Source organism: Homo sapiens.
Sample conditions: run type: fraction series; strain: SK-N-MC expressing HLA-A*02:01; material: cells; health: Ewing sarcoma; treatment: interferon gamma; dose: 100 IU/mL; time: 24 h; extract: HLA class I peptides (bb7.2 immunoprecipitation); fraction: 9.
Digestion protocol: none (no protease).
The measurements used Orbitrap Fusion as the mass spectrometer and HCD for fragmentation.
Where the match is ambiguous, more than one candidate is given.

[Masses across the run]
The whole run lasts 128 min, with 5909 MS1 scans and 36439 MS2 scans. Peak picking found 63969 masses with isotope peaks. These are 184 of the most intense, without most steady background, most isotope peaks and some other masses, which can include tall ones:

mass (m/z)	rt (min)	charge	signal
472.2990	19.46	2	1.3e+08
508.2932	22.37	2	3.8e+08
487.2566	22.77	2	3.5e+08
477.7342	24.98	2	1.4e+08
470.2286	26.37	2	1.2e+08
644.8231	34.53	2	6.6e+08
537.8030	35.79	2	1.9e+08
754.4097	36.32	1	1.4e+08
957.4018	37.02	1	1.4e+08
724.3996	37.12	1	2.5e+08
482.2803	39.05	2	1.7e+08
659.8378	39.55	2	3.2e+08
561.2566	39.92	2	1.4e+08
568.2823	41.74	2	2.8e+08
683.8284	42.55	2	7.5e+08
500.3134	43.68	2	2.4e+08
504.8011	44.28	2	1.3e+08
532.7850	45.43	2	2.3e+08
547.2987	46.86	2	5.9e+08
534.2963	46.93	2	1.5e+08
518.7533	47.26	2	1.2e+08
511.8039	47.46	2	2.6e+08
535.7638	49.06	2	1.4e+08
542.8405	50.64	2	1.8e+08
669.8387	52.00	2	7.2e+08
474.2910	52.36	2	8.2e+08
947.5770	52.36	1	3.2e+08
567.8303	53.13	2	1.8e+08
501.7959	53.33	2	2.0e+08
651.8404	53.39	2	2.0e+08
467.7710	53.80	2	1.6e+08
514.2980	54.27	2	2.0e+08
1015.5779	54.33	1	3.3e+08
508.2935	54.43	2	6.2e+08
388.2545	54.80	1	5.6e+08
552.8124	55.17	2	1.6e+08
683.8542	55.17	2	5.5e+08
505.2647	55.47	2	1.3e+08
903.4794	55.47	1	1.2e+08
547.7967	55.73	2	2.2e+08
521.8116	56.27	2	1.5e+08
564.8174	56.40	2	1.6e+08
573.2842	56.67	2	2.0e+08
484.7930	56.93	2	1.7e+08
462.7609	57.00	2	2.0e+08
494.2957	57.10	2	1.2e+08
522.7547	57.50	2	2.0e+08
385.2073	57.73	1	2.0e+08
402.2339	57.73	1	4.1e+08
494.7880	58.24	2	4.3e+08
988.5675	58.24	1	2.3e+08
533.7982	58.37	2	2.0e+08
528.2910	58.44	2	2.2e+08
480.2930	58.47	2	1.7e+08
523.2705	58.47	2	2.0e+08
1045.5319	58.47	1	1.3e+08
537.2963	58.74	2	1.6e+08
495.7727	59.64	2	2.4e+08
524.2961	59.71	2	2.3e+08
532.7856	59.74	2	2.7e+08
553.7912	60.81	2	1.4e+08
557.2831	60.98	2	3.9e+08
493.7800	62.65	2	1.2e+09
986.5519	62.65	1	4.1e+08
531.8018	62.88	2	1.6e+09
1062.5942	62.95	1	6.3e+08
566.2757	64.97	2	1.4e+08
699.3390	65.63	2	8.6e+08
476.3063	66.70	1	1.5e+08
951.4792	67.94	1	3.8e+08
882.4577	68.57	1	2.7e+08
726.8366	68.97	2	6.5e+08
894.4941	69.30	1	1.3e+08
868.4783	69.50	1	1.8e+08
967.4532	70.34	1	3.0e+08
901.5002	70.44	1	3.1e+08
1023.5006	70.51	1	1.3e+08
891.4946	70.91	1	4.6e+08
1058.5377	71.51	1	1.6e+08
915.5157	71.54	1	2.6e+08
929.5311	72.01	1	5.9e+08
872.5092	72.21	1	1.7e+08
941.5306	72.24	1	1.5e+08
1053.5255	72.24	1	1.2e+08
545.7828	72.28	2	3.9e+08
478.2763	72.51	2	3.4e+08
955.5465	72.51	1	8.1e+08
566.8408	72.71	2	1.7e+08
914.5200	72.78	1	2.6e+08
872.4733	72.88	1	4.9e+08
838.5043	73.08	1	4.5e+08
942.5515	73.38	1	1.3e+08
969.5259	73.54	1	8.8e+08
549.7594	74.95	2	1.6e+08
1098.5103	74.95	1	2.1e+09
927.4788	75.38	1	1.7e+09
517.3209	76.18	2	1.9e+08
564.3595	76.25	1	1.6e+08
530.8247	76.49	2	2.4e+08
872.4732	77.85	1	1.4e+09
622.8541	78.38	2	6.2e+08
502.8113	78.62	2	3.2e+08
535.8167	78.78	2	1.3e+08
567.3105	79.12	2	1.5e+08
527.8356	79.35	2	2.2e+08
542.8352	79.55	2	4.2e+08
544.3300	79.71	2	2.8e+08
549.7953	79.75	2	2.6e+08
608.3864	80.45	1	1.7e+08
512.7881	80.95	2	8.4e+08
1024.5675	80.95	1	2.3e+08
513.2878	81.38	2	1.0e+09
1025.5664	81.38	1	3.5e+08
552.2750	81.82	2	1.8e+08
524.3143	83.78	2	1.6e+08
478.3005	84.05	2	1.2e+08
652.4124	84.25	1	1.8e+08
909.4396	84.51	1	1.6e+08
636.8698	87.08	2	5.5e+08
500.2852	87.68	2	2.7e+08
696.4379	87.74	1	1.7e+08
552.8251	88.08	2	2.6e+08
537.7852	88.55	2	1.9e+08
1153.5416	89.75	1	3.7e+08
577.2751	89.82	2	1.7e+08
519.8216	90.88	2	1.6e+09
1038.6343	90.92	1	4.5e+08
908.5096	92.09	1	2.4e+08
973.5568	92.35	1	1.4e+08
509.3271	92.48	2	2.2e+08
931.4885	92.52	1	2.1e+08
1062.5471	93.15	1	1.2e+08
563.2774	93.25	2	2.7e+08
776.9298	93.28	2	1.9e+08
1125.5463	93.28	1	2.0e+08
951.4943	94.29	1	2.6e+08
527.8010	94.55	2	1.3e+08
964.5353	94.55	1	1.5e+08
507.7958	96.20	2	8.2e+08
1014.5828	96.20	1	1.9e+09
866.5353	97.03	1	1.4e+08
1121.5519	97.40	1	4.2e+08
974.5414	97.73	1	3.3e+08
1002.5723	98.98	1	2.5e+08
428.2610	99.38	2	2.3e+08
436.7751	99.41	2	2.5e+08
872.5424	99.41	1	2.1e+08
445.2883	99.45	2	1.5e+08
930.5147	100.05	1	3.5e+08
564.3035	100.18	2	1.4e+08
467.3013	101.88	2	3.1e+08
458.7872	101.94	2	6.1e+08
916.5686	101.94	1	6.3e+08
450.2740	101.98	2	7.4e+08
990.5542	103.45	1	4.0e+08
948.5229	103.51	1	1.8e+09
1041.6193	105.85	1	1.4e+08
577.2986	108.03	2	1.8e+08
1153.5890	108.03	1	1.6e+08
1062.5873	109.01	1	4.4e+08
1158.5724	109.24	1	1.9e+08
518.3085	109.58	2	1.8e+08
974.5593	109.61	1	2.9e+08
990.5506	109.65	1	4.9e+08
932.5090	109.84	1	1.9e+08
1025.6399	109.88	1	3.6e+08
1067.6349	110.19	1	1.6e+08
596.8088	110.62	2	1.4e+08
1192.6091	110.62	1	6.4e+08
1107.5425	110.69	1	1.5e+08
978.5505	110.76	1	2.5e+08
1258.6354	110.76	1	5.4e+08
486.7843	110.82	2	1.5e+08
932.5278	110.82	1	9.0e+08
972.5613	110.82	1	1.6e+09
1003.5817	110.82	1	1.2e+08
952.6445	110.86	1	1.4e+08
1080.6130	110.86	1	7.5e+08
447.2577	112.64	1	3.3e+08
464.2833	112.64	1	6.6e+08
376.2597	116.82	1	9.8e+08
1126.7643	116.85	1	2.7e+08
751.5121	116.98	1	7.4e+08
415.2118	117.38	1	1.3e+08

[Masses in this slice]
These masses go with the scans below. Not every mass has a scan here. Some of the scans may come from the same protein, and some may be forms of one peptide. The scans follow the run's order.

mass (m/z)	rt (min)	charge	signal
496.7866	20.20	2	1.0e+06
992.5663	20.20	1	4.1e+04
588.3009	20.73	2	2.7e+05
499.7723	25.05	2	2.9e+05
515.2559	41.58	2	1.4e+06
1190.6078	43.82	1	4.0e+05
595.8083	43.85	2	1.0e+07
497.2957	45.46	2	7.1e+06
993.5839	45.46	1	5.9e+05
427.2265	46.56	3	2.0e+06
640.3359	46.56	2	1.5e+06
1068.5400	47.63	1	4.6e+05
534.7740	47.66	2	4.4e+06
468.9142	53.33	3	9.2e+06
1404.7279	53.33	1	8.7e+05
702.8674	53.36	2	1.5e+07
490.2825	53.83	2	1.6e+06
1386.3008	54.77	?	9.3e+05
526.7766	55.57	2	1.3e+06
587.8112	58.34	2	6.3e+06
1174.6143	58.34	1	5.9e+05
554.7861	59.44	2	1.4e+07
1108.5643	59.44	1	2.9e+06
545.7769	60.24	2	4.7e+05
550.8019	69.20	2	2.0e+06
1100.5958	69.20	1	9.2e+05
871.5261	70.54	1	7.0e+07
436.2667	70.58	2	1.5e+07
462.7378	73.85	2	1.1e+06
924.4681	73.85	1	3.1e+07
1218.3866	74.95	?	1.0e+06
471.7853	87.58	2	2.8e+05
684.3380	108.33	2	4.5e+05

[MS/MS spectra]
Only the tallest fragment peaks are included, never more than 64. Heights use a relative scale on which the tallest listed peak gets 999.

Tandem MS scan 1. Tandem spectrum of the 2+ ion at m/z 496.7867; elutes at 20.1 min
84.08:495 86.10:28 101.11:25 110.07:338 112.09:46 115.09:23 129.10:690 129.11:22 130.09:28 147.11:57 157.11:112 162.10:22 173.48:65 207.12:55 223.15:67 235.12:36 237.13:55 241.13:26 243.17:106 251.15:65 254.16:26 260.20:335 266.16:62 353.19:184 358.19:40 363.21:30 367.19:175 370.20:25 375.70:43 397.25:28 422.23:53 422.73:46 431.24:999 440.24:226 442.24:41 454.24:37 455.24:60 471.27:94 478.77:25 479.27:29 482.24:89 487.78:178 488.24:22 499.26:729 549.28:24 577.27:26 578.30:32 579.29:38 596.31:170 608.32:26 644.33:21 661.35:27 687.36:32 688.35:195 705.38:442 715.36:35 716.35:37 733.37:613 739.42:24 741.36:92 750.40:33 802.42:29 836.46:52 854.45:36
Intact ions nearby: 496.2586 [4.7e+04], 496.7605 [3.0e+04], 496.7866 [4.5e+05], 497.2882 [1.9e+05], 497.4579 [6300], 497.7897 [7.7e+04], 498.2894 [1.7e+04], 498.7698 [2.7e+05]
Labelled peaks: 84.08 -> imm K-NH3, 86.10 -> imm L/I, 101.11 -> imm K, 110.07 -> imm H, 112.09 -> imm R-NH3, 207.12 -> int. PH-CO, 235.12 -> int. PH, 237.13 -> b(2)-NH3, 241.13 -> b(5)-H2O 2+, 243.17 -> y(2)-NH3, 254.16 -> b(2), 260.20 -> y(2), 266.16 -> int. HK, 358.19 -> b(7)-H2O 2+, 363.21 -> int. PHK, 367.19 -> b(7) 2+, 397.25 -> y(3), 422.23 -> b(8)-H2O 2+, 422.73 -> b(8)-NH3 2+, 431.24 -> b(8) 2+, 442.24 -> b(4), 471.27 -> a(5), 482.24 -> b(5)-NH3, 487.78 -> parent-H2O 2+, 499.26 -> b(5), 577.27 -> int. PSTGPH, 578.30 -> b(6)-H2O, 579.29 -> b(6)-NH3, 596.31 -> b(6), 705.38 -> a(7), 715.36 -> b(7)-H2O, 716.35 -> b(7)-NH3, 733.37 -> b(7), 739.42 -> y(7), 836.46 -> y(8)
Leading candidate: RPSTGPHKL
Assignment confidence: 0.99

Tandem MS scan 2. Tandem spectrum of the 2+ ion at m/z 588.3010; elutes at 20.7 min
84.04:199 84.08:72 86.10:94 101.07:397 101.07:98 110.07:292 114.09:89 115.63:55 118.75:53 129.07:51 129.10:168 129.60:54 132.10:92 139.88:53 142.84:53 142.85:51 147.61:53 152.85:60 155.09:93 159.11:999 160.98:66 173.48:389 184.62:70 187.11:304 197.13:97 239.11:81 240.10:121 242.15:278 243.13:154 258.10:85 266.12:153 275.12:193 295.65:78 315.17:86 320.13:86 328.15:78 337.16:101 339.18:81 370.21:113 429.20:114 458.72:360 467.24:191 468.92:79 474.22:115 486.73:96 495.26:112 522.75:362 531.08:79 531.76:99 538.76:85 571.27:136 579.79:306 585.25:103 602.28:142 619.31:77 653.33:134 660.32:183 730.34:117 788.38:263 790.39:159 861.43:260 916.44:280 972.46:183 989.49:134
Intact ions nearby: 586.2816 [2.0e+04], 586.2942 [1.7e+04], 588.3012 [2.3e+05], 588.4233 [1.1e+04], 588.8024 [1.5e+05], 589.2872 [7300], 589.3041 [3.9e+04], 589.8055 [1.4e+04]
Labelled peaks: 84.04 -> imm Q-NH3, 86.10 -> imm L/I, 101.07 -> imm Q, 110.07 -> imm H, 114.09 -> y(1)-H2O, 132.10 -> y(1), 159.11 -> a(2), 187.11 -> b(2), 242.15 -> y(2)-H2O, 243.13 -> y(2)-NH3, 266.12 -> int. HQ, 275.12 -> int. HH, 315.17 -> b(3), 337.16 -> int. QAH, 370.21 -> y(3)-H2O, 458.72 -> b(8) 2+, 474.22 -> int. QAHH, 486.73 -> y(8)-NH3 2+, 522.75 -> b(9) 2+, 579.79 -> parent-NH3 2+, 653.33 -> y(5), 660.32 -> b(6), 788.38 -> b(7), 790.39 -> y(6), 861.43 -> y(7), 916.44 -> b(8), 972.46 -> y(8)-NH3, 989.49 -> y(8)
Leading candidate: SVQAHHQQQL
Assignment confidence: 0.99

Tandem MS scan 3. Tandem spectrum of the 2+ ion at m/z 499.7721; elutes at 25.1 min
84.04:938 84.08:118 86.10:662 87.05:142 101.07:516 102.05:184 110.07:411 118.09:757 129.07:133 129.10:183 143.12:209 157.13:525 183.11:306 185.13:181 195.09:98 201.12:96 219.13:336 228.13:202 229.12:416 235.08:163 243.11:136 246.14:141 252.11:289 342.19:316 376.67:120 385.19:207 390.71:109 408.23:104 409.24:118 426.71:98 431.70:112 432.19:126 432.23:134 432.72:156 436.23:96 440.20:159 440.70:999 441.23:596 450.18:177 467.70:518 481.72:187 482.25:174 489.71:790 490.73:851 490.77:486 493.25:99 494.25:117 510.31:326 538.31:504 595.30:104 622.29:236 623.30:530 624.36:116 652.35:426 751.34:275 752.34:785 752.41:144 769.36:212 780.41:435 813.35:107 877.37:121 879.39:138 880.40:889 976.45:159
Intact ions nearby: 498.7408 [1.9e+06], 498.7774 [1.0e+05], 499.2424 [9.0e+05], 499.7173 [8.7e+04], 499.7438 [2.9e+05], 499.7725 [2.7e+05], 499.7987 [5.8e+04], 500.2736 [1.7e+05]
Labelled peaks: 84.04 -> imm Q-NH3, 87.05 -> imm N, 101.07 -> imm Q, 118.09 -> y(1), 201.12 -> y(2)-H2O, 219.13 -> y(2), 342.19 -> b(3), 390.71 -> b(7) 2+, 432.23 -> b(8)-H2O 2+, 432.72 -> b(8)-NH3 2+, 441.23 -> b(8) 2+, 490.77 -> parent-H2O 2+, 510.31 -> a(5), 538.31 -> b(5), 624.36 -> a(6), 652.35 -> b(6), 752.41 -> a(7), 780.41 -> b(7)
Leading candidate: RQGPVNQTV
Assignment confidence: 0.99

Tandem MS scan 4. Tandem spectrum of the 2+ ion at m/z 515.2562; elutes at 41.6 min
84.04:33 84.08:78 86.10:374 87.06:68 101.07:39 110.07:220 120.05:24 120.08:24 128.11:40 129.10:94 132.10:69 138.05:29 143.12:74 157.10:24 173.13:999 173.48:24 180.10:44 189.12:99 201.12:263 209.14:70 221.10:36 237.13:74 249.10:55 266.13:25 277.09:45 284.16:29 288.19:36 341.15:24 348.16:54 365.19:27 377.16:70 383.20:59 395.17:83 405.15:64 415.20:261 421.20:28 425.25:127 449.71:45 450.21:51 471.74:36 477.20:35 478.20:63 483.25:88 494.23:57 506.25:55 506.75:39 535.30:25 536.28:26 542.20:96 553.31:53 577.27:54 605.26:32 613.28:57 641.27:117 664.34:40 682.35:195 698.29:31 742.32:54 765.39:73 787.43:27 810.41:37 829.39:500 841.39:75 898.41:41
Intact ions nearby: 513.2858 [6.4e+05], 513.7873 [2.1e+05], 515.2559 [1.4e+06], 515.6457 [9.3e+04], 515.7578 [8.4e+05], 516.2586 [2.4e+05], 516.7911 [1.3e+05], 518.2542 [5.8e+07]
Labelled peaks: 84.04 -> imm E-H2O, 86.10 -> imm L/I, 101.07 -> imm Q, 110.07 -> imm H, 129.10 -> int. VG-CO, 132.10 -> y(1), 157.10 -> int. VG, 173.13 -> a(2), 189.12 -> y(2), 201.12 -> b(2), 209.14 -> int. HV-CO, 237.13 -> int. HV, 266.13 -> int. QH, 277.09 -> int. M[+15.9949]E, 284.16 -> b(3)-CH4SO, 288.19 -> y(3), 348.16 -> b(3), 365.19 -> int. QHV, 377.16 -> int. EQH-H2O, 383.20 -> y(7)-CH4SO 2+, 395.17 -> int. EQH, 405.15 -> int. M[+15.9949]EQ, 415.20 -> y(7) 2+, 421.20 -> b(7) 2+, 425.25 -> y(4), 449.71 -> b(8) 2+, 450.21 -> b(8) 2+ M+1, 471.74 -> y(8) 2+, 477.20 -> b(4), 483.25 -> parent-CH4SO 2+, 494.23 -> int. EQHV, 506.25 -> parent-H2O 2+, 506.75 -> parent-NH3 2+, 536.28 -> y(5)-NH3, 542.20 -> int. M[+15.9949]EQH, 553.31 -> y(5), 605.26 -> b(5), 664.34 -> y(6)-H2O, 682.35 -> y(6), 742.32 -> b(6), 765.39 -> y(7)-CH4SO, 829.39 -> y(7), 841.39 -> b(7), 898.41 -> b(8)
Leading candidate: SLM[+15.9949]EQHVGI
Assignment confidence: 0.99

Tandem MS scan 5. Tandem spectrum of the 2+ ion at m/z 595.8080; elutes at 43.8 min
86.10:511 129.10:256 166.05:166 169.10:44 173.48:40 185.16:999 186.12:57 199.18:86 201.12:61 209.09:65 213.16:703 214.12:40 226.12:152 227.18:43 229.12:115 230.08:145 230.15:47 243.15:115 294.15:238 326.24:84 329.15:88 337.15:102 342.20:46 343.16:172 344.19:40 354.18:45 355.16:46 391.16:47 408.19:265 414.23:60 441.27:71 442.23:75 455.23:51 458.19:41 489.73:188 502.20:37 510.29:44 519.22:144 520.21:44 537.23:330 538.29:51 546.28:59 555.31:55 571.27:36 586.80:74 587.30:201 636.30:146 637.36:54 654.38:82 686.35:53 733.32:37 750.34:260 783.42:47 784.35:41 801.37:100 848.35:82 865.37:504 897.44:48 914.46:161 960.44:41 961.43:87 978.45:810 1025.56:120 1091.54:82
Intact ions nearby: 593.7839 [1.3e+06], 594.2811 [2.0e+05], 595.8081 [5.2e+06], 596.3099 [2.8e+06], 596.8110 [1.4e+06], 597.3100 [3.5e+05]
Labelled peaks: 86.10 -> imm L/I, 166.05 -> y(1), 185.16 -> a(2), 186.12 -> int. NV-CO, 199.18 -> int. LL-CO, 201.12 -> int. LD-CO, 213.16 -> b(2), 214.12 -> int. NV, 227.18 -> int. LL, 229.12 -> int. LD, 230.08 -> int. DN, 230.15 -> y(2)-CH4SO, 243.15 -> int. NK, 294.15 -> y(2), 326.24 -> b(3), 329.15 -> int. DNV, 342.20 -> int. LLD, 343.16 -> int. LDN, 344.19 -> y(3)-CH4SO, 391.16 -> y(3)-NH3, 408.19 -> y(3), 441.27 -> b(4), 442.23 -> int. LDNV, 458.19 -> int. DNVE, 489.73 -> y(8) 2+, 519.22 -> y(4)-H2O, 520.21 -> y(4)-NH3, 537.23 -> y(4), 538.29 -> b(5)-NH3, 546.28 -> y(9) 2+, 555.31 -> b(5), 586.80 -> parent-H2O 2+, 587.30 -> parent-NH3 2+, 636.30 -> y(5), 637.36 -> b(6)-NH3, 654.38 -> b(6), 686.35 -> y(6)-CH4SO, 733.32 -> y(6)-NH3, 750.34 -> y(6), 783.42 -> b(7), 801.37 -> y(7)-CH4SO, 848.35 -> y(7)-NH3, 865.37 -> y(7), 914.46 -> y(8)-CH4SO, 960.44 -> y(8)-H2O, 961.43 -> y(8)-NH3, 978.45 -> y(8), 1025.56 -> b(9), 1091.54 -> y(9)
Leading candidate: VLLDNVENKM[+15.9949]
Assignment confidence: 0.99

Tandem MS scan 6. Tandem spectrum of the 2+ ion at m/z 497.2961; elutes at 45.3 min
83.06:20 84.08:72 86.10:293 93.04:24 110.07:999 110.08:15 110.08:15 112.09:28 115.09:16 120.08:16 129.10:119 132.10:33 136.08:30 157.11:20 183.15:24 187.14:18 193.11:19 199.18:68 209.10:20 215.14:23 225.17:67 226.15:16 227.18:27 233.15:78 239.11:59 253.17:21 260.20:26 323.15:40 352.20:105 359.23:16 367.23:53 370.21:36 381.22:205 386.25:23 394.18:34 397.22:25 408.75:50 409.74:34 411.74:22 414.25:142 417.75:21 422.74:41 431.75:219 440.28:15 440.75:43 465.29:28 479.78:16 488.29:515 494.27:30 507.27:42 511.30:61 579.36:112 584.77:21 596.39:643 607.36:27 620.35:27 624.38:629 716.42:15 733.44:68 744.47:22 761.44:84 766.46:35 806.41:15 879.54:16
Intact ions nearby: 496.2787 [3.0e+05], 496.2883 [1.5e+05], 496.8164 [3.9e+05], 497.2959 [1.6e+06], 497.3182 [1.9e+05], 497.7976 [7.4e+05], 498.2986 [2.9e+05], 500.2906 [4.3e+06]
Labelled peaks: 86.10 -> imm L/I, 110.07 -> imm H, 112.09 -> imm R-NH3, 132.10 -> y(1), 215.14 -> y(2)-H2O, 233.15 -> y(2), 239.11 -> int. HT, 253.17 -> b(2)-NH3, 352.20 -> y(3)-H2O, 370.21 -> y(3), 381.22 -> b(7) 2+, 386.25 -> a(4), 397.22 -> b(4)-NH3, 414.25 -> b(4), 422.74 -> b(8)-H2O 2+, 431.75 -> b(8) 2+, 465.29 -> y(4)-H2O, 488.29 -> parent-H2O 2+, 494.27 -> b(5)-NH3, 511.30 -> b(5), 596.39 -> a(6), 607.36 -> b(6)-NH3, 624.38 -> b(6), 733.44 -> a(7), 761.44 -> b(7)
Leading candidate: RLSGPLHTL
Assignment confidence: 0.99

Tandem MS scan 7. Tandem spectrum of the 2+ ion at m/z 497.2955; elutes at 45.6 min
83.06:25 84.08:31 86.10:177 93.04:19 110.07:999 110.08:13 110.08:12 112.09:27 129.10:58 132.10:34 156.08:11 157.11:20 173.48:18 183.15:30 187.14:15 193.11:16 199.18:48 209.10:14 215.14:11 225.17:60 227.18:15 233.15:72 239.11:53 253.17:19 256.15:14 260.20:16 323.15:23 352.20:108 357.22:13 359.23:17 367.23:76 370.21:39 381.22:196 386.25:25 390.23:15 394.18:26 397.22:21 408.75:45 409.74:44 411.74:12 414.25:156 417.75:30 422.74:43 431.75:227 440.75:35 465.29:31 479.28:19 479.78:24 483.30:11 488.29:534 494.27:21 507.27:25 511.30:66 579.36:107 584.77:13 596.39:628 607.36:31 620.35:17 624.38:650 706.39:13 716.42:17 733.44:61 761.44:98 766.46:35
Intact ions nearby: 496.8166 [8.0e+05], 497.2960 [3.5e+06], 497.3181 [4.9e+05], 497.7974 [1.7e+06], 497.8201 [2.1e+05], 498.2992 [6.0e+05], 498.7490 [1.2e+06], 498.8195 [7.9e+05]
Same precursor as scan 6 and at about the same time. Recurring here: that scan's b(5), b(6), b(7), b(7) 2+, b(8) 2+, y(1), y(2) and y(3).
Labelled peaks: 86.10 -> imm L/I, 110.07 -> imm H, 112.09 -> imm R-NH3, 132.10 -> y(1), 215.14 -> y(2)-H2O, 233.15 -> y(2), 239.11 -> int. HT, 253.17 -> b(2)-NH3, 256.15 -> b(5) 2+, 352.20 -> y(3)-H2O, 357.22 -> b(3), 370.21 -> y(3), 381.22 -> b(7) 2+, 386.25 -> a(4), 397.22 -> b(4)-NH3, 414.25 -> b(4), 422.74 -> b(8)-H2O 2+, 431.75 -> b(8) 2+, 465.29 -> y(4)-H2O, 483.30 -> a(5), 488.29 -> parent-H2O 2+, 494.27 -> b(5)-NH3, 511.30 -> b(5), 596.39 -> a(6), 607.36 -> b(6)-NH3, 624.38 -> b(6), 706.39 -> y(7)-H2O, 733.44 -> a(7), 761.44 -> b(7)
Leading candidate: RLSGPLHTL
Assignment confidence: 0.99

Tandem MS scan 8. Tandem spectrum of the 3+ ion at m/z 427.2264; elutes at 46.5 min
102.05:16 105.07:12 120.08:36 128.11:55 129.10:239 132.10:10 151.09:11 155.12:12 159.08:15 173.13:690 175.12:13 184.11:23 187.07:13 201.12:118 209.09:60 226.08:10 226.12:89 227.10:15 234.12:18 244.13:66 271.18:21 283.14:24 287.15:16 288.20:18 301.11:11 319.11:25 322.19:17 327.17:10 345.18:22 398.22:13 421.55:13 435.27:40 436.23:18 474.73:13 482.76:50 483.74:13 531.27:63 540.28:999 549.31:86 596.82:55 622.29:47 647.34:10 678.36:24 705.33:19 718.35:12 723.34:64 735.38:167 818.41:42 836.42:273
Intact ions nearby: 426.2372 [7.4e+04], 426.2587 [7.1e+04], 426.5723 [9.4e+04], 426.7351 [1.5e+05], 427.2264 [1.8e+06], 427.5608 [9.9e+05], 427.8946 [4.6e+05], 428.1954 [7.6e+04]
Labelled peaks: 102.05 -> imm E, 120.08 -> imm F, 132.10 -> y(1), 159.08 -> int. TG, 173.13 -> a(2), 187.07 -> int. GE, 201.12 -> b(2), 244.13 -> int. DK, 271.18 -> y(2)-NH3, 288.20 -> y(2), 301.11 -> int. GEN, 327.17 -> int. DKT-H2O, 345.18 -> int. DKT, 398.22 -> y(10) 3+, 421.55 -> parent-NH3 3+, 435.27 -> y(3), 482.76 -> y(8) 2+, 531.27 -> y(9)-H2O 2+, 540.28 -> y(9) 2+, 549.31 -> y(4), 596.82 -> y(10) 2+, 678.36 -> y(5), 718.35 -> y(6)-NH3, 735.38 -> y(6), 818.41 -> y(7)-H2O, 836.42 -> y(7)
Leading candidate: SIDKTGENFRL
Assignment confidence: 0.99

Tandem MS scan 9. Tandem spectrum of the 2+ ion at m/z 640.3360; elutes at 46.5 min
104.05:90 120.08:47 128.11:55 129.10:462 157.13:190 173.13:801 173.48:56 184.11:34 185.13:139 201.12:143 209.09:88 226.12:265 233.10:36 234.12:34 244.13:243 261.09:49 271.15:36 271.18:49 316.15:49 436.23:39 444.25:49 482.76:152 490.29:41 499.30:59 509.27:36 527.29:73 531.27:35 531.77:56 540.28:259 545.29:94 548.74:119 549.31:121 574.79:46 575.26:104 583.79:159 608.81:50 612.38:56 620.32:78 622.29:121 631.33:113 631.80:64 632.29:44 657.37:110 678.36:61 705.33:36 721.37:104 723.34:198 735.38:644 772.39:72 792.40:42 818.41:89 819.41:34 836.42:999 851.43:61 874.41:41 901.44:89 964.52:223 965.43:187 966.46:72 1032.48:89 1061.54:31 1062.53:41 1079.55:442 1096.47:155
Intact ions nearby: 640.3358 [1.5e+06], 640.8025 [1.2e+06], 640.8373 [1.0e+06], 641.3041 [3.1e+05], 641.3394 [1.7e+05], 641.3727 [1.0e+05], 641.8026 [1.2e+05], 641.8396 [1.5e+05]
The same neutral mass as scan 8, in a different charge state and at about the same time. Shared peaks include that scan's b(2), y(4), y(5), y(6), y(7), y(8) 2+ and y(9) 2+.
Labelled peaks: 120.08 -> imm F, 173.13 -> a(2), 201.12 -> b(2), 244.13 -> int. DK, 271.18 -> y(2)-NH3, 316.15 -> b(3), 444.25 -> b(4), 482.76 -> y(8) 2+, 531.27 -> y(9)-H2O 2+, 540.28 -> y(9) 2+, 545.29 -> b(5), 549.31 -> y(4), 574.79 -> b(10) 2+, 631.33 -> parent-H2O 2+, 678.36 -> y(5), 735.38 -> y(6), 818.41 -> y(7)-H2O, 819.41 -> y(7)-NH3, 836.42 -> y(7), 964.52 -> y(8), 1061.54 -> y(9)-H2O, 1062.53 -> y(9)-NH3, 1079.55 -> y(9)
Leading candidate: SIDKTGENFRL
Assignment confidence: 0.99
Likely interfering peptide: ALMEDTGRQM[+15.9949]L, 2+, precursor 640.80. Ions: 185.13 -> b(2), 620.32 -> y(5), 721.37 -> y(6), 874.41 -> b(8), 965.43 -> y(8), 1096.47 -> y(9)

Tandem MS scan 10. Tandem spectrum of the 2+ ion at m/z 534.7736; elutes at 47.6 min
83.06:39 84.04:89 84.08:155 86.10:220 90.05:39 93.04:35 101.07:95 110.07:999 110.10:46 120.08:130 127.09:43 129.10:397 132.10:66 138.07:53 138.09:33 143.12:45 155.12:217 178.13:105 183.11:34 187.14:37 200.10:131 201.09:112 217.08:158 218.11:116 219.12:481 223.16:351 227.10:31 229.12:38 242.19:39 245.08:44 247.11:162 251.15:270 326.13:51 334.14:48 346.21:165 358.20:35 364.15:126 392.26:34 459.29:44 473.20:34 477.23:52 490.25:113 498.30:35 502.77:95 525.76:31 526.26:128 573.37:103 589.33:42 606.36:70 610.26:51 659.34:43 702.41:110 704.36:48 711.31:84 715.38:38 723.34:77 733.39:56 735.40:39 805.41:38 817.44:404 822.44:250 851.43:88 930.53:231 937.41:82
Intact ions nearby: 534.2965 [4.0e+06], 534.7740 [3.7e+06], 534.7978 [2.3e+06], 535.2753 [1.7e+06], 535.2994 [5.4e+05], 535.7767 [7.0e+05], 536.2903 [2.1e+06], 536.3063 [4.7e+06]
Labelled peaks: 84.04 -> imm E-H2O, 84.08 -> imm K-NH3, 86.10 -> imm L/I, 90.05 -> y(1), 101.07 -> imm Q, 120.08 -> imm F, 183.11 -> b(2)-CH4SO, 200.10 -> y(2)-H2O, 201.09 -> y(2)-NH3, 218.11 -> y(2), 219.12 -> a(2), 247.11 -> b(2), 334.14 -> b(3), 346.21 -> y(3), 364.15 -> int. SEF, 459.29 -> y(4), 477.23 -> int. SEFL, 490.25 -> b(8) 2+, 502.77 -> parent-CH4SO 2+, 526.26 -> parent-NH3 2+, 589.33 -> y(5)-NH3, 606.36 -> y(5), 610.26 -> b(5), 659.34 -> b(6)-CH4SO, 723.34 -> b(6), 735.40 -> y(6), 805.41 -> y(7)-NH3, 822.44 -> y(7), 851.43 -> b(7)
Leading candidate: M[+15.9949]VSEFLKQA
Assignment confidence: 0.99
Likely interfering peptide: HLDEARTLL, 2+, precursor 534.30. Ions: 132.10 -> y(1), 251.15 -> b(2), 573.37 -> y(5), 702.41 -> y(6), 817.44 -> y(7), 930.53 -> y(8)

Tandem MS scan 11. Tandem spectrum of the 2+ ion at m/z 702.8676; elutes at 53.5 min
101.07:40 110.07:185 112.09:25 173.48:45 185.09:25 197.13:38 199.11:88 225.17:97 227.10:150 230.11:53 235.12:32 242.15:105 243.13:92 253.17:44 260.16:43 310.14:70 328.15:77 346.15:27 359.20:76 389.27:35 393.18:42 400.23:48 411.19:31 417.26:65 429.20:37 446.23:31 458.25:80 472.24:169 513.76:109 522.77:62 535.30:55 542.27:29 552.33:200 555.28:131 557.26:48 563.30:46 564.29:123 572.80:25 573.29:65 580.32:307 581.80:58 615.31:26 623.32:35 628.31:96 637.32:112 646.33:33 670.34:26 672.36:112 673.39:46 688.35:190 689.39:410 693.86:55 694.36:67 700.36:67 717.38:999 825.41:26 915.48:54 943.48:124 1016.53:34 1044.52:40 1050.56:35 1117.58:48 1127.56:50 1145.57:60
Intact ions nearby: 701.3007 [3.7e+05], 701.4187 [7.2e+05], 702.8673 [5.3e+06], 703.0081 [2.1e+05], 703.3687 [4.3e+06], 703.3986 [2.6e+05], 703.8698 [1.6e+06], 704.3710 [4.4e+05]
Labelled peaks: 101.07 -> imm Q, 110.07 -> imm H, 112.09 -> imm R-NH3, 199.11 -> int. PE-CO, 227.10 -> int. PE, 230.11 -> int. TQ, 235.12 -> int. HP, 242.15 -> y(2)-H2O, 243.13 -> y(2)-NH3, 253.17 -> b(2)-NH3, 260.16 -> y(2), 310.14 -> int. PET-H2O, 328.15 -> int. PET, 359.20 -> b(5) 2+, 389.27 -> a(3), 400.23 -> b(3)-NH3, 417.26 -> b(3), 429.20 -> int. PETT, 472.24 -> b(7) 2+, 513.76 -> b(8)-H2O 2+, 522.77 -> b(8) 2+, 552.33 -> a(4), 557.26 -> int. PETTQ, 563.30 -> b(4)-NH3, 564.29 -> b(9)-H2O 2+, 573.29 -> b(9) 2+, 580.32 -> b(4), 628.31 -> b(10)-H2O 2+, 637.32 -> b(10) 2+, 670.34 -> y(6)-H2O, 688.35 -> y(6), 689.39 -> a(5), 693.86 -> parent-H2O 2+, 694.36 -> parent-NH3 2+, 700.36 -> b(5)-NH3, 717.38 -> b(5), 825.41 -> y(7), 915.48 -> a(7), 943.48 -> b(7), 1016.53 -> a(8), 1044.52 -> b(8), 1117.58 -> a(9), 1127.56 -> b(9)-H2O, 1145.57 -> b(9)
Leading candidate: RIFYHPETTQL
Assignment confidence: 0.99

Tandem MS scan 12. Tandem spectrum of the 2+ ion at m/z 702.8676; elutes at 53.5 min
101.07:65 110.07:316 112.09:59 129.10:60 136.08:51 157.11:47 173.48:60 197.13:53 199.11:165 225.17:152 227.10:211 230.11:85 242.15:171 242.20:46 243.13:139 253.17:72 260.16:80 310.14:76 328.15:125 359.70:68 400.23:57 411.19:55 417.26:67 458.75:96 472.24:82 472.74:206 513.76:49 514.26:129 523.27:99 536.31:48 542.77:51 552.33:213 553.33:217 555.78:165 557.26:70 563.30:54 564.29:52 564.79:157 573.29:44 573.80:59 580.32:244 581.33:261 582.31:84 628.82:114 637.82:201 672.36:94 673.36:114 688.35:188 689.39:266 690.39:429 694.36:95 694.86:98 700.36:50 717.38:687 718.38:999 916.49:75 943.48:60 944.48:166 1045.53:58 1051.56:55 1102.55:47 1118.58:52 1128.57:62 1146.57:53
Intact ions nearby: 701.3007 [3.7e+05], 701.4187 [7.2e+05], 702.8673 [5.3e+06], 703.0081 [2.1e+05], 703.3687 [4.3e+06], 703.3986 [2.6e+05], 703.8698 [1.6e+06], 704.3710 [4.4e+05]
The same precursor as scan 11 and at about the same time. Recurring here: that scan's b(3), b(4), b(5), b(7), b(7) 2+, b(9) 2+, y(2) and y(6).
Labelled peaks: 101.07 -> imm Q, 110.07 -> imm H, 112.09 -> imm R-NH3, 136.08 -> imm Y, 242.15 -> y(2)-H2O, 242.20 -> a(2), 243.13 -> y(2)-NH3, 253.17 -> b(2)-NH3, 260.16 -> y(2), 310.14 -> int. PET-H2O, 328.15 -> int. PET, 400.23 -> b(3)-NH3, 417.26 -> b(3), 472.24 -> b(7) 2+, 513.76 -> b(8)-H2O 2+, 552.33 -> a(4), 557.26 -> int. PETTQ, 563.30 -> b(4)-NH3, 573.29 -> b(9) 2+, 573.80 -> b(9) 2+ M+1, 580.32 -> b(4), 688.35 -> y(6), 689.39 -> a(5), 700.36 -> b(5)-NH3, 717.38 -> b(5), 943.48 -> b(7)
Leading candidate: RIFYHPETTQL
Assignment confidence: 0.99

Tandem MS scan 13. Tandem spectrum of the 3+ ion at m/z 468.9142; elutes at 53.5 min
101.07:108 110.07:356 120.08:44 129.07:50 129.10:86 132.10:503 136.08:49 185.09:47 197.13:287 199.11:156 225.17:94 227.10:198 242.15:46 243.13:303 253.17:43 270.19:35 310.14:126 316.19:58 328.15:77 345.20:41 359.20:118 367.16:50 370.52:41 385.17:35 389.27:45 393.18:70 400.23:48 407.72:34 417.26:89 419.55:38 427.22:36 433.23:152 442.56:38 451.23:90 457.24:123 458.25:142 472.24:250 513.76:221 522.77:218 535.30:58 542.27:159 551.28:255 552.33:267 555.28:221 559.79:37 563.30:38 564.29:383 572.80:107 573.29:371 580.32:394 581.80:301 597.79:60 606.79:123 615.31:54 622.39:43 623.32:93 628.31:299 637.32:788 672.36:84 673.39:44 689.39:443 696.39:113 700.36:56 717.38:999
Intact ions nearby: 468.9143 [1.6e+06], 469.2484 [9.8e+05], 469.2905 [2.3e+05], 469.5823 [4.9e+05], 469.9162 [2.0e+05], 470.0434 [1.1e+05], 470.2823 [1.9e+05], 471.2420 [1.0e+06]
The same neutral mass as scan 11, at another charge and at about the same time. Shared peaks include scan 11's b(3), b(4), b(5), b(5) 2+, b(7) 2+, b(8) 2+, b(9) 2+ and b(10) 2+.
Labelled peaks: 101.07 -> imm Q, 110.07 -> imm H, 120.08 -> imm F, 132.10 -> y(1), 136.08 -> imm Y, 199.11 -> int. PE-CO, 227.10 -> int. PE, 242.15 -> y(2)-H2O, 243.13 -> y(2)-NH3, 253.17 -> b(2)-NH3, 270.19 -> b(2), 310.14 -> int. PET-H2O, 328.15 -> int. PET, 359.20 -> b(5) 2+, 389.27 -> a(3), 400.23 -> b(3)-NH3, 407.72 -> b(6) 2+, 417.26 -> b(3), 472.24 -> b(7) 2+, 513.76 -> b(8)-H2O 2+, 522.77 -> b(8) 2+, 552.33 -> a(4), 563.30 -> b(4)-NH3, 564.29 -> b(9)-H2O 2+, 573.29 -> b(9) 2+, 580.32 -> b(4), 628.31 -> b(10)-H2O 2+, 637.32 -> b(10) 2+, 689.39 -> a(5), 700.36 -> b(5)-NH3, 717.38 -> b(5)
Leading candidate: RIFYHPETTQL
Assignment confidence: 0.99

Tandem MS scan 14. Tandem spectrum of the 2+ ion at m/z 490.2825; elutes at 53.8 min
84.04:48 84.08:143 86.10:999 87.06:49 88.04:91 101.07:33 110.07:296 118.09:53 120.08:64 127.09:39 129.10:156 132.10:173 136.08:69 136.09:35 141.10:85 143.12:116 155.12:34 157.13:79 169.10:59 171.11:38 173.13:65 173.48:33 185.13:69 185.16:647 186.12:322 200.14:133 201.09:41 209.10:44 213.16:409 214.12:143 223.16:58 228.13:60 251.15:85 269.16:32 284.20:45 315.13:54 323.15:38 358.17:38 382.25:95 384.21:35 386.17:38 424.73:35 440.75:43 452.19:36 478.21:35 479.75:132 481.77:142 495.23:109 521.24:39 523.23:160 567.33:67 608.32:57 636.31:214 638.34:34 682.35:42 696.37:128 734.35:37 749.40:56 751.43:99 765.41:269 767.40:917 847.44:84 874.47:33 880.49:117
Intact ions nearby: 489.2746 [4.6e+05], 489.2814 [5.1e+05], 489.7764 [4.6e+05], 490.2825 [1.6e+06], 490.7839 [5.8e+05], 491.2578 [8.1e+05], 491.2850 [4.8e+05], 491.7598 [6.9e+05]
Labelled peaks: 84.04 -> imm E-H2O, 86.10 -> imm L/I, 87.06 -> imm N, 110.07 -> imm H, 132.10 -> y(1), 157.13 -> int. LA-CO, 185.13 -> int. LA, 185.16 -> a(2), 201.09 -> int. AE, 209.10 -> int. AH, 213.16 -> b(2), 223.16 -> int. HL-CO, 251.15 -> int. HL, 284.20 -> b(3), 315.13 -> int. AEN, 323.15 -> int. NAH, 382.25 -> y(3), 384.21 -> y(7) 2+, 386.17 -> int. AENA, 424.73 -> b(8) 2+, 440.75 -> y(8) 2+, 452.19 -> int. ENAH, 481.77 -> parent-NH3 2+, 567.33 -> y(5), 696.37 -> y(6), 749.40 -> y(7)-H2O, 767.40 -> y(7), 880.49 -> y(8)
Leading candidate: VLAENAHLI
Assignment confidence: 0.98

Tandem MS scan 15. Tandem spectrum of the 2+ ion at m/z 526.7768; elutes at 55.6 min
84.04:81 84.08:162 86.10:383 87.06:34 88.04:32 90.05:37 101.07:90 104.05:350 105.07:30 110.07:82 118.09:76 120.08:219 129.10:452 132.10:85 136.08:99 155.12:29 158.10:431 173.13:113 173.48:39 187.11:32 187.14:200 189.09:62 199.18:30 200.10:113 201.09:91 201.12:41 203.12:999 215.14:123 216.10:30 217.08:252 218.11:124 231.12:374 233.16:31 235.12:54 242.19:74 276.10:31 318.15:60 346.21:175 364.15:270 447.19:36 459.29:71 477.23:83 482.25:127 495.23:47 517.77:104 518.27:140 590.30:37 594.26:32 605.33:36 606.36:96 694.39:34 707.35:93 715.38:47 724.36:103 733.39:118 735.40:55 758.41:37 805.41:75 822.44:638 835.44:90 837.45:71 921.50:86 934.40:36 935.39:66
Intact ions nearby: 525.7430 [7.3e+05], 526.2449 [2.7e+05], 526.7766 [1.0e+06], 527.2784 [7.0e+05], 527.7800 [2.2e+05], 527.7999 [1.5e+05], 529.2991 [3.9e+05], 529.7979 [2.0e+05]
Relative to scan 10, the neutral mass is about 15.99 Da lighter. Shared peaks include that scan's y(1), y(2), y(3), y(4), y(5), y(6) and y(7). Shifted by that mass: that scan's b(2) to 231.12, b(3) to 318.15, b(5) to 594.26, b(6) to 707.35, b(7) to 835.44.
Labelled peaks: 84.04 -> imm E-H2O, 84.08 -> imm K-NH3, 86.10 -> imm L/I, 90.05 -> y(1), 101.07 -> imm Q, 104.05 -> imm M, 120.08 -> imm F, 187.11 -> int. VS, 189.09 -> int. SE-CO, 200.10 -> y(2)-H2O, 201.09 -> y(2)-NH3, 203.12 -> a(2), 217.08 -> int. SE, 218.11 -> y(2), 231.12 -> b(2), 242.19 -> int. LK, 318.15 -> b(3), 346.21 -> y(3), 364.15 -> int. SEF, 447.19 -> b(4), 459.29 -> y(4), 477.23 -> int. SEFL, 482.25 -> b(8) 2+, 517.77 -> parent-H2O 2+, 518.27 -> parent-NH3 2+, 594.26 -> b(5), 606.36 -> y(5), 707.35 -> b(6), 735.40 -> y(6), 805.41 -> y(7)-NH3, 822.44 -> y(7), 835.44 -> b(7), 921.50 -> y(8)
Leading candidate: MVSEFLKQA
Assignment confidence: 0.99

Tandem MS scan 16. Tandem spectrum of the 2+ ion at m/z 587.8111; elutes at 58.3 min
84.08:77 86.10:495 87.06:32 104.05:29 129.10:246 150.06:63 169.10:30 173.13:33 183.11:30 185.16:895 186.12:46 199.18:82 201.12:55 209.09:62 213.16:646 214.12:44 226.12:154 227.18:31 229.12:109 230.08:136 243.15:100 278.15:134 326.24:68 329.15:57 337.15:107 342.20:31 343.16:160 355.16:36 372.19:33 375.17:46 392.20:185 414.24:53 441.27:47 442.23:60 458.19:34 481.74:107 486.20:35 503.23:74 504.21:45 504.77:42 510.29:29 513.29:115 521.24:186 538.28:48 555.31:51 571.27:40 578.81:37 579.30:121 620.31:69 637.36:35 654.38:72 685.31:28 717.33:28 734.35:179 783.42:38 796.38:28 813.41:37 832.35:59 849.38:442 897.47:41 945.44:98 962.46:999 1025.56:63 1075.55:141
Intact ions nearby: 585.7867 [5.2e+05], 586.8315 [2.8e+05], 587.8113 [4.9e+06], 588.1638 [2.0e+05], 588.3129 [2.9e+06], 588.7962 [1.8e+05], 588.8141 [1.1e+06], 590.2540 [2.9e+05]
Against scan 5, the neutral mass is about 15.99 Da lighter. Recurring here: that scan's b(2), b(3), b(4), b(5), b(6), b(7) and b(9). Shifted by that mass: that scan's y(1) to 150.06, y(2) to 278.15, y(3) to 392.20, y(4) to 521.24, y(5) to 620.31.
Labelled peaks: 84.08 -> imm K-NH3, 86.10 -> imm L/I, 87.06 -> imm N, 104.05 -> imm M, 150.06 -> y(1), 185.16 -> a(2), 186.12 -> int. NV-CO, 199.18 -> int. LL-CO, 201.12 -> int. LD-CO, 213.16 -> b(2), 214.12 -> int. NV, 227.18 -> int. LL, 229.12 -> int. LD, 230.08 -> int. DN, 243.15 -> int. NK, 278.15 -> y(2), 326.24 -> b(3), 329.15 -> int. DNV, 342.20 -> int. LLD, 343.16 -> int. LDN, 372.19 -> int. ENK, 375.17 -> y(3)-NH3, 392.20 -> y(3), 441.27 -> b(4), 442.23 -> int. LDNV, 458.19 -> int. DNVE, 481.74 -> y(8) 2+, 503.23 -> y(4)-H2O, 504.21 -> y(4)-NH3, 504.77 -> b(9)-NH3 2+, 513.29 -> b(9) 2+, 521.24 -> y(4), 538.28 -> y(9) 2+, 555.31 -> b(5), 578.81 -> parent-H2O 2+, 579.30 -> parent-NH3 2+, 620.31 -> y(5), 637.36 -> b(6)-NH3, 654.38 -> b(6), 717.33 -> y(6)-NH3, 734.35 -> y(6), 783.42 -> b(7), 832.35 -> y(7)-NH3, 849.38 -> y(7), 897.47 -> b(8), 945.44 -> y(8)-NH3, 962.46 -> y(8), 1025.56 -> b(9), 1075.55 -> y(9)
Leading candidate: VLLDNVENKM
Assignment confidence: 0.99

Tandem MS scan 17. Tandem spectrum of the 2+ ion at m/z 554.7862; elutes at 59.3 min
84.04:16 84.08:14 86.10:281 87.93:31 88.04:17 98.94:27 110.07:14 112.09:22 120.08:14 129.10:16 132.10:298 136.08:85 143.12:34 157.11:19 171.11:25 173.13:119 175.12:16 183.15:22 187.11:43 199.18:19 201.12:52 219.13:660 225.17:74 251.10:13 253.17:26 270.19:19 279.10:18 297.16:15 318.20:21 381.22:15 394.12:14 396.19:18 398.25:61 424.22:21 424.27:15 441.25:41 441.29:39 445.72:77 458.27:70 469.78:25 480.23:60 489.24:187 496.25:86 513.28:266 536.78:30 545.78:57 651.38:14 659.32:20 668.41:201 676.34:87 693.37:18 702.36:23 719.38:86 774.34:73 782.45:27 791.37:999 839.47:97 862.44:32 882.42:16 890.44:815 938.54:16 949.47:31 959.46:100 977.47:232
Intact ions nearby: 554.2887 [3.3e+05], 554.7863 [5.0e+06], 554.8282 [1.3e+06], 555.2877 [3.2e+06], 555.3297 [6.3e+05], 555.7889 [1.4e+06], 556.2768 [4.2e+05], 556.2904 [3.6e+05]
Labelled peaks: 84.04 -> imm Q-NH3, 86.10 -> imm L/I, 88.04 -> imm D, 112.09 -> imm R-NH3, 132.10 -> y(1), 136.08 -> imm Y, 187.11 -> int. VS, 201.12 -> y(2)-H2O, 219.13 -> y(2), 251.10 -> int. DY-CO, 253.17 -> b(2)-NH3, 270.19 -> b(2), 279.10 -> int. DY, 318.20 -> y(3), 381.22 -> b(3)-NH3, 394.12 -> int. DYD, 396.19 -> b(6) 2+, 398.25 -> b(3), 445.72 -> b(7) 2+, 480.23 -> b(8)-H2O 2+, 489.24 -> b(8) 2+, 496.25 -> b(4)-NH3, 513.28 -> b(4), 545.78 -> parent-H2O 2+, 659.32 -> b(5)-NH3, 676.34 -> b(5), 774.34 -> b(6)-NH3, 791.37 -> b(6), 862.44 -> a(7), 890.44 -> b(7), 949.47 -> a(8), 959.46 -> b(8)-H2O, 977.47 -> b(8)
Leading candidate: RIQDYDVSL
Assignment confidence: 0.99
Likely interfering peptide: GLVGNPLPSVR, 2+, precursor 554.83. Ions: 171.11 -> b(2), 175.12 -> y(1), 441.25 -> b(5), 458.27 -> y(4), 651.38 -> b(7), 668.41 -> y(6), 782.45 -> y(7), 839.47 -> y(8), 938.54 -> y(9)

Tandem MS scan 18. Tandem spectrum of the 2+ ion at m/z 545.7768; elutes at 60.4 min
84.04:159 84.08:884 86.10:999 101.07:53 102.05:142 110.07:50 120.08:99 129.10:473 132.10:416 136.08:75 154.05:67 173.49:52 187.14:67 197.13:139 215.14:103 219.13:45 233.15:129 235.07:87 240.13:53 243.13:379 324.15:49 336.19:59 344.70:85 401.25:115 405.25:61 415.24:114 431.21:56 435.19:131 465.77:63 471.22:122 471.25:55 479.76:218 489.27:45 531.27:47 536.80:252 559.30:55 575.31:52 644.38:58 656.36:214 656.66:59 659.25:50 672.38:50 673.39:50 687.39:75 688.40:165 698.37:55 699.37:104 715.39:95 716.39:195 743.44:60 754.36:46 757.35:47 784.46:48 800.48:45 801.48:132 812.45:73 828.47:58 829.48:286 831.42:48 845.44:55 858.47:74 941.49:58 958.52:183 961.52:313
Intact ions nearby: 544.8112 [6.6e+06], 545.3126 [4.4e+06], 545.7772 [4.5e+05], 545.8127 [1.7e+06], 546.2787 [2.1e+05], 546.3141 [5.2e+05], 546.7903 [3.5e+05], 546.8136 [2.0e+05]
Labelled peaks: 84.04 -> imm Q-NH3, 86.10 -> imm L/I, 101.07 -> imm Q, 132.10 -> y(1), 215.14 -> y(2)-H2O, 233.15 -> y(2), 235.07 -> b(2), 435.19 -> b(4), 559.30 -> y(5), 656.36 -> y(6), 757.35 -> b(7)
Leading candidate: SM[+15.9949]LSPPQTTL
Assignment confidence: 0.99
Likely interfering peptide: KMDRALLEL, 2+, precursor 544.81. Ions: 531.27 -> b(4), 715.39 -> b(6), 828.47 -> b(7), 829.48 -> y(7)

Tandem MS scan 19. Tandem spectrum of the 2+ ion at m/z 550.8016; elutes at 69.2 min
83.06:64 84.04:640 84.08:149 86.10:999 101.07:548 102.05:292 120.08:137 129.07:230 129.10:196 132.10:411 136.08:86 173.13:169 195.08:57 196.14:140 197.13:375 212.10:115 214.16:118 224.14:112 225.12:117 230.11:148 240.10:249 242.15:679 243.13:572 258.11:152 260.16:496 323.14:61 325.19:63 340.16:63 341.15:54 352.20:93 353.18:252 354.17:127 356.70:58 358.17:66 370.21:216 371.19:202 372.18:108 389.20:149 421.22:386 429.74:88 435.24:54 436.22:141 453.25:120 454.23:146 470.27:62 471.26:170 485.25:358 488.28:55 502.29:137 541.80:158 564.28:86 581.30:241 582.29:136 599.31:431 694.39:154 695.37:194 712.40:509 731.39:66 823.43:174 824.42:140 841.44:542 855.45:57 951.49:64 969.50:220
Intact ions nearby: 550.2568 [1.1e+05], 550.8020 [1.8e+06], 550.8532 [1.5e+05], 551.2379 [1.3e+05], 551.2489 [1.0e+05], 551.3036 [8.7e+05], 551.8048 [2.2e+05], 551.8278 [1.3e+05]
Labelled peaks: 84.04 -> imm E-H2O, 86.10 -> imm L/I, 101.07 -> a(1), 102.05 -> imm E, 132.10 -> y(1), 212.10 -> int. QT-H2O, 214.16 -> a(2), 224.14 -> b(2)-H2O, 225.12 -> b(2)-NH3, 230.11 -> int. QT, 240.10 -> int. EQ-H2O, 242.15 -> b(2), 243.13 -> y(2)-NH3, 258.11 -> int. EQ, 260.16 -> y(2), 340.16 -> int. QTQ-H2O, 352.20 -> b(3)-H2O, 353.18 -> b(3)-NH3, 358.17 -> int. QTQ, 370.21 -> b(3), 371.19 -> y(3)-H2O, 372.18 -> y(3)-NH3, 389.20 -> y(3), 453.25 -> b(4)-H2O, 454.23 -> b(4)-NH3, 471.26 -> b(4), 502.29 -> y(4), 541.80 -> parent-H2O 2+, 581.30 -> b(5)-H2O, 582.29 -> b(5)-NH3, 599.31 -> b(5), 694.39 -> b(6)-H2O, 695.37 -> b(6)-NH3, 712.40 -> b(6), 731.39 -> y(6), 823.43 -> b(7)-H2O, 824.42 -> b(7)-NH3, 841.44 -> b(7), 951.49 -> b(8)-H2O, 969.50 -> b(8)
Leading candidate: QLQTQLEQL
Assignment confidence: 0.99

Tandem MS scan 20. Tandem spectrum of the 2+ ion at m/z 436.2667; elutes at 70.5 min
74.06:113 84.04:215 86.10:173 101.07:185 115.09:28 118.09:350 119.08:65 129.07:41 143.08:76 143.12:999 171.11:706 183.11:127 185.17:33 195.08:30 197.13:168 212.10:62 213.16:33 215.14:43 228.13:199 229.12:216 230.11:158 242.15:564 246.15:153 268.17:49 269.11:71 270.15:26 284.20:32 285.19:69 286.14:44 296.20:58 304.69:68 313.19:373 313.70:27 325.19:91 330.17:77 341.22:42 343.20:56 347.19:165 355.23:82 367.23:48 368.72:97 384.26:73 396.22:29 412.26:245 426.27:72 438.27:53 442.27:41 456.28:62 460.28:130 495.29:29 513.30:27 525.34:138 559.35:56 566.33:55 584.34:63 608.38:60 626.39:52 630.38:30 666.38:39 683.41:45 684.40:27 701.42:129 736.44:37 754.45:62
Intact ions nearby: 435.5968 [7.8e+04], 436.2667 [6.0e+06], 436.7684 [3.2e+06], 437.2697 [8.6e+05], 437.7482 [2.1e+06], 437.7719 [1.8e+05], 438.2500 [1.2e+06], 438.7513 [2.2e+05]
Labelled peaks: 74.06 -> imm T, 84.04 -> imm Q-NH3, 86.10 -> imm L/I, 101.07 -> imm Q, 115.09 -> int. AA-CO, 118.09 -> y(1), 143.08 -> int. AA, 143.12 -> a(2), 171.11 -> b(2), 185.17 -> int. VL-CO, 197.13 -> int. LT-H2O, 212.10 -> int. TQ-H2O, 213.16 -> int. VL, 215.14 -> int. LT, 228.13 -> y(2)-H2O, 229.12 -> y(2)-NH3, 230.11 -> int. TQ, 242.15 -> b(3), 246.15 -> y(2), 284.20 -> int. AVL, 285.19 -> a(4), 313.19 -> b(4), 325.19 -> int. LTQ-H2O, 330.17 -> y(3)-NH3, 341.22 -> int. VAAV, 343.20 -> int. LTQ, 347.19 -> y(3), 355.23 -> int. AAVL, 384.26 -> a(5), 412.26 -> b(5), 442.27 -> y(4)-H2O, 460.28 -> y(4), 525.34 -> b(6), 559.35 -> y(5), 608.38 -> b(7)-H2O, 626.39 -> b(7), 630.38 -> y(6), 683.41 -> y(7)-H2O, 701.42 -> y(7), 736.44 -> b(8)-H2O, 754.45 -> b(8)
Leading candidate: AVAAVLTQV
Assignment confidence: 0.99

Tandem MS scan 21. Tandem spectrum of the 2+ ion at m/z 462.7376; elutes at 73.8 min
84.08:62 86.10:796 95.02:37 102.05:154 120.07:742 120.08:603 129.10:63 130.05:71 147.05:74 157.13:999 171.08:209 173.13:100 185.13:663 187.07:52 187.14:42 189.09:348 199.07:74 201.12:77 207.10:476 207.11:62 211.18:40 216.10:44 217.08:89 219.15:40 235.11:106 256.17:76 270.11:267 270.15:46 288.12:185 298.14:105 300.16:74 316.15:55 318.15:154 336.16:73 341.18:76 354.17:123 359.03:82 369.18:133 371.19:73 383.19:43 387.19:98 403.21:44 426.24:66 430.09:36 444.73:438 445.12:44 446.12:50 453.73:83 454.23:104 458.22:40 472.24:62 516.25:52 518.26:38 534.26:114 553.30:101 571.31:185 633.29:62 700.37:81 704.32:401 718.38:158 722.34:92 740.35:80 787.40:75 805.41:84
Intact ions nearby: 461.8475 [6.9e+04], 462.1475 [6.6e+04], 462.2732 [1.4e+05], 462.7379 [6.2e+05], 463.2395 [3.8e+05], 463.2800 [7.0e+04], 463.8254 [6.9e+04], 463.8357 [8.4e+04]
Labelled peaks: 86.10 -> imm L/I, 102.05 -> y(1)-H2O, 120.07 -> y(1), 120.08 -> imm F, 157.13 -> a(2), 173.13 -> int. TV-CO, 185.13 -> b(2), 187.07 -> int. AD, 189.09 -> y(2)-H2O, 199.07 -> int. DT-H2O, 201.12 -> int. TV, 207.10 -> y(2), 207.11 -> int. FS-CO, 217.08 -> int. DT, 235.11 -> int. FS, 256.17 -> b(3), 270.11 -> int. ADT-H2O, 288.12 -> int. ADT, 298.14 -> int. DTV-H2O, 300.16 -> int. LAD, 316.15 -> int. DTV, 336.16 -> y(3)-H2O, 354.17 -> y(3), 371.19 -> b(4), 387.19 -> int. ADTV, 453.73 -> parent-H2O 2+, 472.24 -> b(5), 553.30 -> b(6)-H2O, 571.31 -> b(6), 700.37 -> b(7)-H2O, 718.38 -> b(7), 722.34 -> y(7)-H2O, 740.35 -> y(7), 787.40 -> b(8)-H2O, 805.41 -> b(8)
Leading candidate: ALADTVFST
Assignment confidence: 0.99

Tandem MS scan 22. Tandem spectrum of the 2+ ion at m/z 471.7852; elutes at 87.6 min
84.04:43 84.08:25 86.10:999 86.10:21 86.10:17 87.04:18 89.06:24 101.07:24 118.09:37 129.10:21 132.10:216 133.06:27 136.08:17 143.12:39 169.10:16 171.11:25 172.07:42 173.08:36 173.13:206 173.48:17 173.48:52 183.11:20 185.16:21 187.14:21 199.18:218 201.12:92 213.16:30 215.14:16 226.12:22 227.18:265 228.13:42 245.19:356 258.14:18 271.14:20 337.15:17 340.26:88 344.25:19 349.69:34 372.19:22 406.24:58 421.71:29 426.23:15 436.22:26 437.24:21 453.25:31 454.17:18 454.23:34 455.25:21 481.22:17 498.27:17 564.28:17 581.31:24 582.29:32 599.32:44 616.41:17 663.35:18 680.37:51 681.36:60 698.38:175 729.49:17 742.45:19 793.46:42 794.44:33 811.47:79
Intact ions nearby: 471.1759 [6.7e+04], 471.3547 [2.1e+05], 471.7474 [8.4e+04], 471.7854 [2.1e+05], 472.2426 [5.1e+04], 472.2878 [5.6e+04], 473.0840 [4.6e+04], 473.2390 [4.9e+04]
Labelled peaks: 84.04 -> imm Q-NH3, 86.10 -> imm L/I, 101.07 -> imm Q, 132.10 -> y(1), 143.12 -> int. IG-CO, 171.11 -> int. IG, 172.07 -> int. GN, 173.13 -> a(2), 183.11 -> b(2)-H2O, 185.16 -> int. VL-CO, 201.12 -> b(2), 213.16 -> int. VL, 227.18 -> y(2)-H2O, 228.13 -> int. VQ, 245.19 -> y(2), 258.14 -> b(3), 271.14 -> int. GNV, 344.25 -> y(3), 372.19 -> b(4), 453.25 -> b(5)-H2O, 454.23 -> b(5)-NH3, 581.31 -> b(6)-H2O, 582.29 -> b(6)-NH3, 599.32 -> b(6), 680.37 -> b(7)-H2O, 681.36 -> b(7)-NH3, 698.38 -> b(7), 742.45 -> y(7), 793.46 -> b(8)-H2O, 794.44 -> b(8)-NH3, 811.47 -> b(8)
Leading candidate: SIGNVQVLL
Assignment confidence: 0.95

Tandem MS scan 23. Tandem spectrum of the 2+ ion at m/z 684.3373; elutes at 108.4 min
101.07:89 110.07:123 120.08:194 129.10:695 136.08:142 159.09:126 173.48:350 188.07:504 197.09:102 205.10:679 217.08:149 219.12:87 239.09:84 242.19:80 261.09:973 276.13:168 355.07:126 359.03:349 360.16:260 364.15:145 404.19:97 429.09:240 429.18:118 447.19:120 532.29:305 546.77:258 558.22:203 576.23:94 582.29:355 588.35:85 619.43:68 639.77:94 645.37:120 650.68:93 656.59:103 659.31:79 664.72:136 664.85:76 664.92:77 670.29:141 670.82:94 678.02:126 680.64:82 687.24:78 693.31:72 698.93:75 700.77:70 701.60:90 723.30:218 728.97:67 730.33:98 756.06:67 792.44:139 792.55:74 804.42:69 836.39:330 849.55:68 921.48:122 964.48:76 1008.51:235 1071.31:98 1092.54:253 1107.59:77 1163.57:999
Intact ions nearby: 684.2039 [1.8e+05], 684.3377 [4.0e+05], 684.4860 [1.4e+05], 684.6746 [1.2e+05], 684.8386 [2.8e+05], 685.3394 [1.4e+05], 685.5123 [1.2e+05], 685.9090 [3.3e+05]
Labelled peaks: 101.07 -> imm Q, 120.08 -> imm F, 159.09 -> imm W, 197.09 -> b(2)-CH4SO, 205.10 -> y(1), 217.08 -> int. SE, 242.19 -> int. LK, 261.09 -> b(2), 276.13 -> y(2), 360.16 -> b(3), 364.15 -> int. SEF, 404.19 -> y(3), 429.18 -> b(4)-H2O, 447.19 -> b(4), 532.29 -> y(4), 546.77 -> b(9) 2+, 558.22 -> b(5)-H2O, 576.23 -> b(5), 582.29 -> b(10) 2+, 645.37 -> y(5), 723.30 -> b(6), 792.44 -> y(6), 836.39 -> b(7), 921.48 -> y(7), 964.48 -> b(8), 1008.51 -> y(8), 1092.54 -> b(9), 1107.59 -> y(9), 1163.57 -> b(10)
Leading candidate: [+42.0106]-AM[+15.9949]VSEFLKQAW
Assignment confidence: 0.99

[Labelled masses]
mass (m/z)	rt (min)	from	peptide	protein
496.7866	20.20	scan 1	RPSTGPHKL	RPS4X (or a close relative)
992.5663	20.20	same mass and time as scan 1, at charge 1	RPSTGPHKL	RPS4X (or a close relative)
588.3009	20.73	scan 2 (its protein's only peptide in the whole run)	SVQAHHQQQL	ATXN2 (rests on one peptide)
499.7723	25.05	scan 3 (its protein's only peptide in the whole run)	RQGPVNQTV	ROBO1 (rests on one peptide)
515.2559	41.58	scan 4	SLM[+15.9949]EQHVGI	ATP11A
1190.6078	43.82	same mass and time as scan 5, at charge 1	VLLDNVENKM[+15.9949]	USP7
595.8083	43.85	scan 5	VLLDNVENKM[+15.9949]	USP7
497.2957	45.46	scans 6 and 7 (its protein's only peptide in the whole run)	RLSGPLHTL	KIF18B (rests on one peptide)
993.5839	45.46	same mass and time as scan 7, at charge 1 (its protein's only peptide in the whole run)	RLSGPLHTL	KIF18B (rests on one peptide)
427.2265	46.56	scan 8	SIDKTGENFRL	RPS4X
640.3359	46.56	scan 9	SIDKTGENFRL	RPS4X
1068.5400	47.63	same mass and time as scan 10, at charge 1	M[+15.9949]VSEFLKQA	ANXA1
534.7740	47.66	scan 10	M[+15.9949]VSEFLKQA	ANXA1
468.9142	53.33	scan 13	RIFYHPETTQL	FXR1
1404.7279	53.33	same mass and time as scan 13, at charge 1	RIFYHPETTQL	FXR1
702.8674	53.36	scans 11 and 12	RIFYHPETTQL	FXR1
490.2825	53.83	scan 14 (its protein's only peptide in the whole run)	VLAENAHLI	IFT70B (rests on one peptide)
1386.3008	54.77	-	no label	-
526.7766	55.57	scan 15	MVSEFLKQA	ANXA1
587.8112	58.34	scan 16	VLLDNVENKM	USP7
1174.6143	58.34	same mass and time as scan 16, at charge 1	VLLDNVENKM	USP7
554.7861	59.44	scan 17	RIQDYDVSL	USP7
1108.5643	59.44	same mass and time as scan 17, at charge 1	RIQDYDVSL	USP7
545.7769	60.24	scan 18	SM[+15.9949]LSPPQTTL	MEF2A
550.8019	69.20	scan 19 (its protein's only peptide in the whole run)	QLQTQLEQL	HOOK3 (rests on one peptide)
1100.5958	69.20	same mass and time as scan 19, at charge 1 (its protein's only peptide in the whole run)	QLQTQLEQL	HOOK3 (rests on one peptide)
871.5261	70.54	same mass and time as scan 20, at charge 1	AVAAVLTQV	SIGMAR1
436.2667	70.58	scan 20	AVAAVLTQV	SIGMAR1
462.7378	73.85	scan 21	ALADTVFST	SIGMAR1
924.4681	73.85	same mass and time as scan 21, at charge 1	ALADTVFST	SIGMAR1
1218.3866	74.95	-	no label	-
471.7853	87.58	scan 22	SIGNVQVLL	FXR1
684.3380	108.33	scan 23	[+42.0106]-AM[+15.9949]VSEFLKQAW	ANXA1

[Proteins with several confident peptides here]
- Scans 1, 8 and 9: 2 peptides of Small ribosomal subunit protein eS4, X isoform (RPS4X, P62701). These scans cover residues 30-38 and 91-101 of its 263 residues. 1 of the peptides could also come from a close relative.
- Scans 5, 16 and 17: 2 peptides of Ubiquitin carboxyl-terminal hydrolase 7 (USP7, Q93009). These scans cover residues 302-311 and 745-753 of its 1102 residues.
- Scans 10, 15 and 23: 2 peptides of Annexin A1 (ANXA1, P04083). These scans cover residues 2-12 of its 346 residues.
- Scans 11, 12, 13 and 22: 2 peptides of RNA-binding protein FXR1 (FXR1, P51114). These scans cover residues 158-168 and 343-351 of its 621 residues.
- Scans 20 and 21: 2 peptides of Sigma non-opioid intracellular receptor 1 (SIGMAR1, Q99720). These scans cover residues 17-25 and 185-193 of its 223 residues.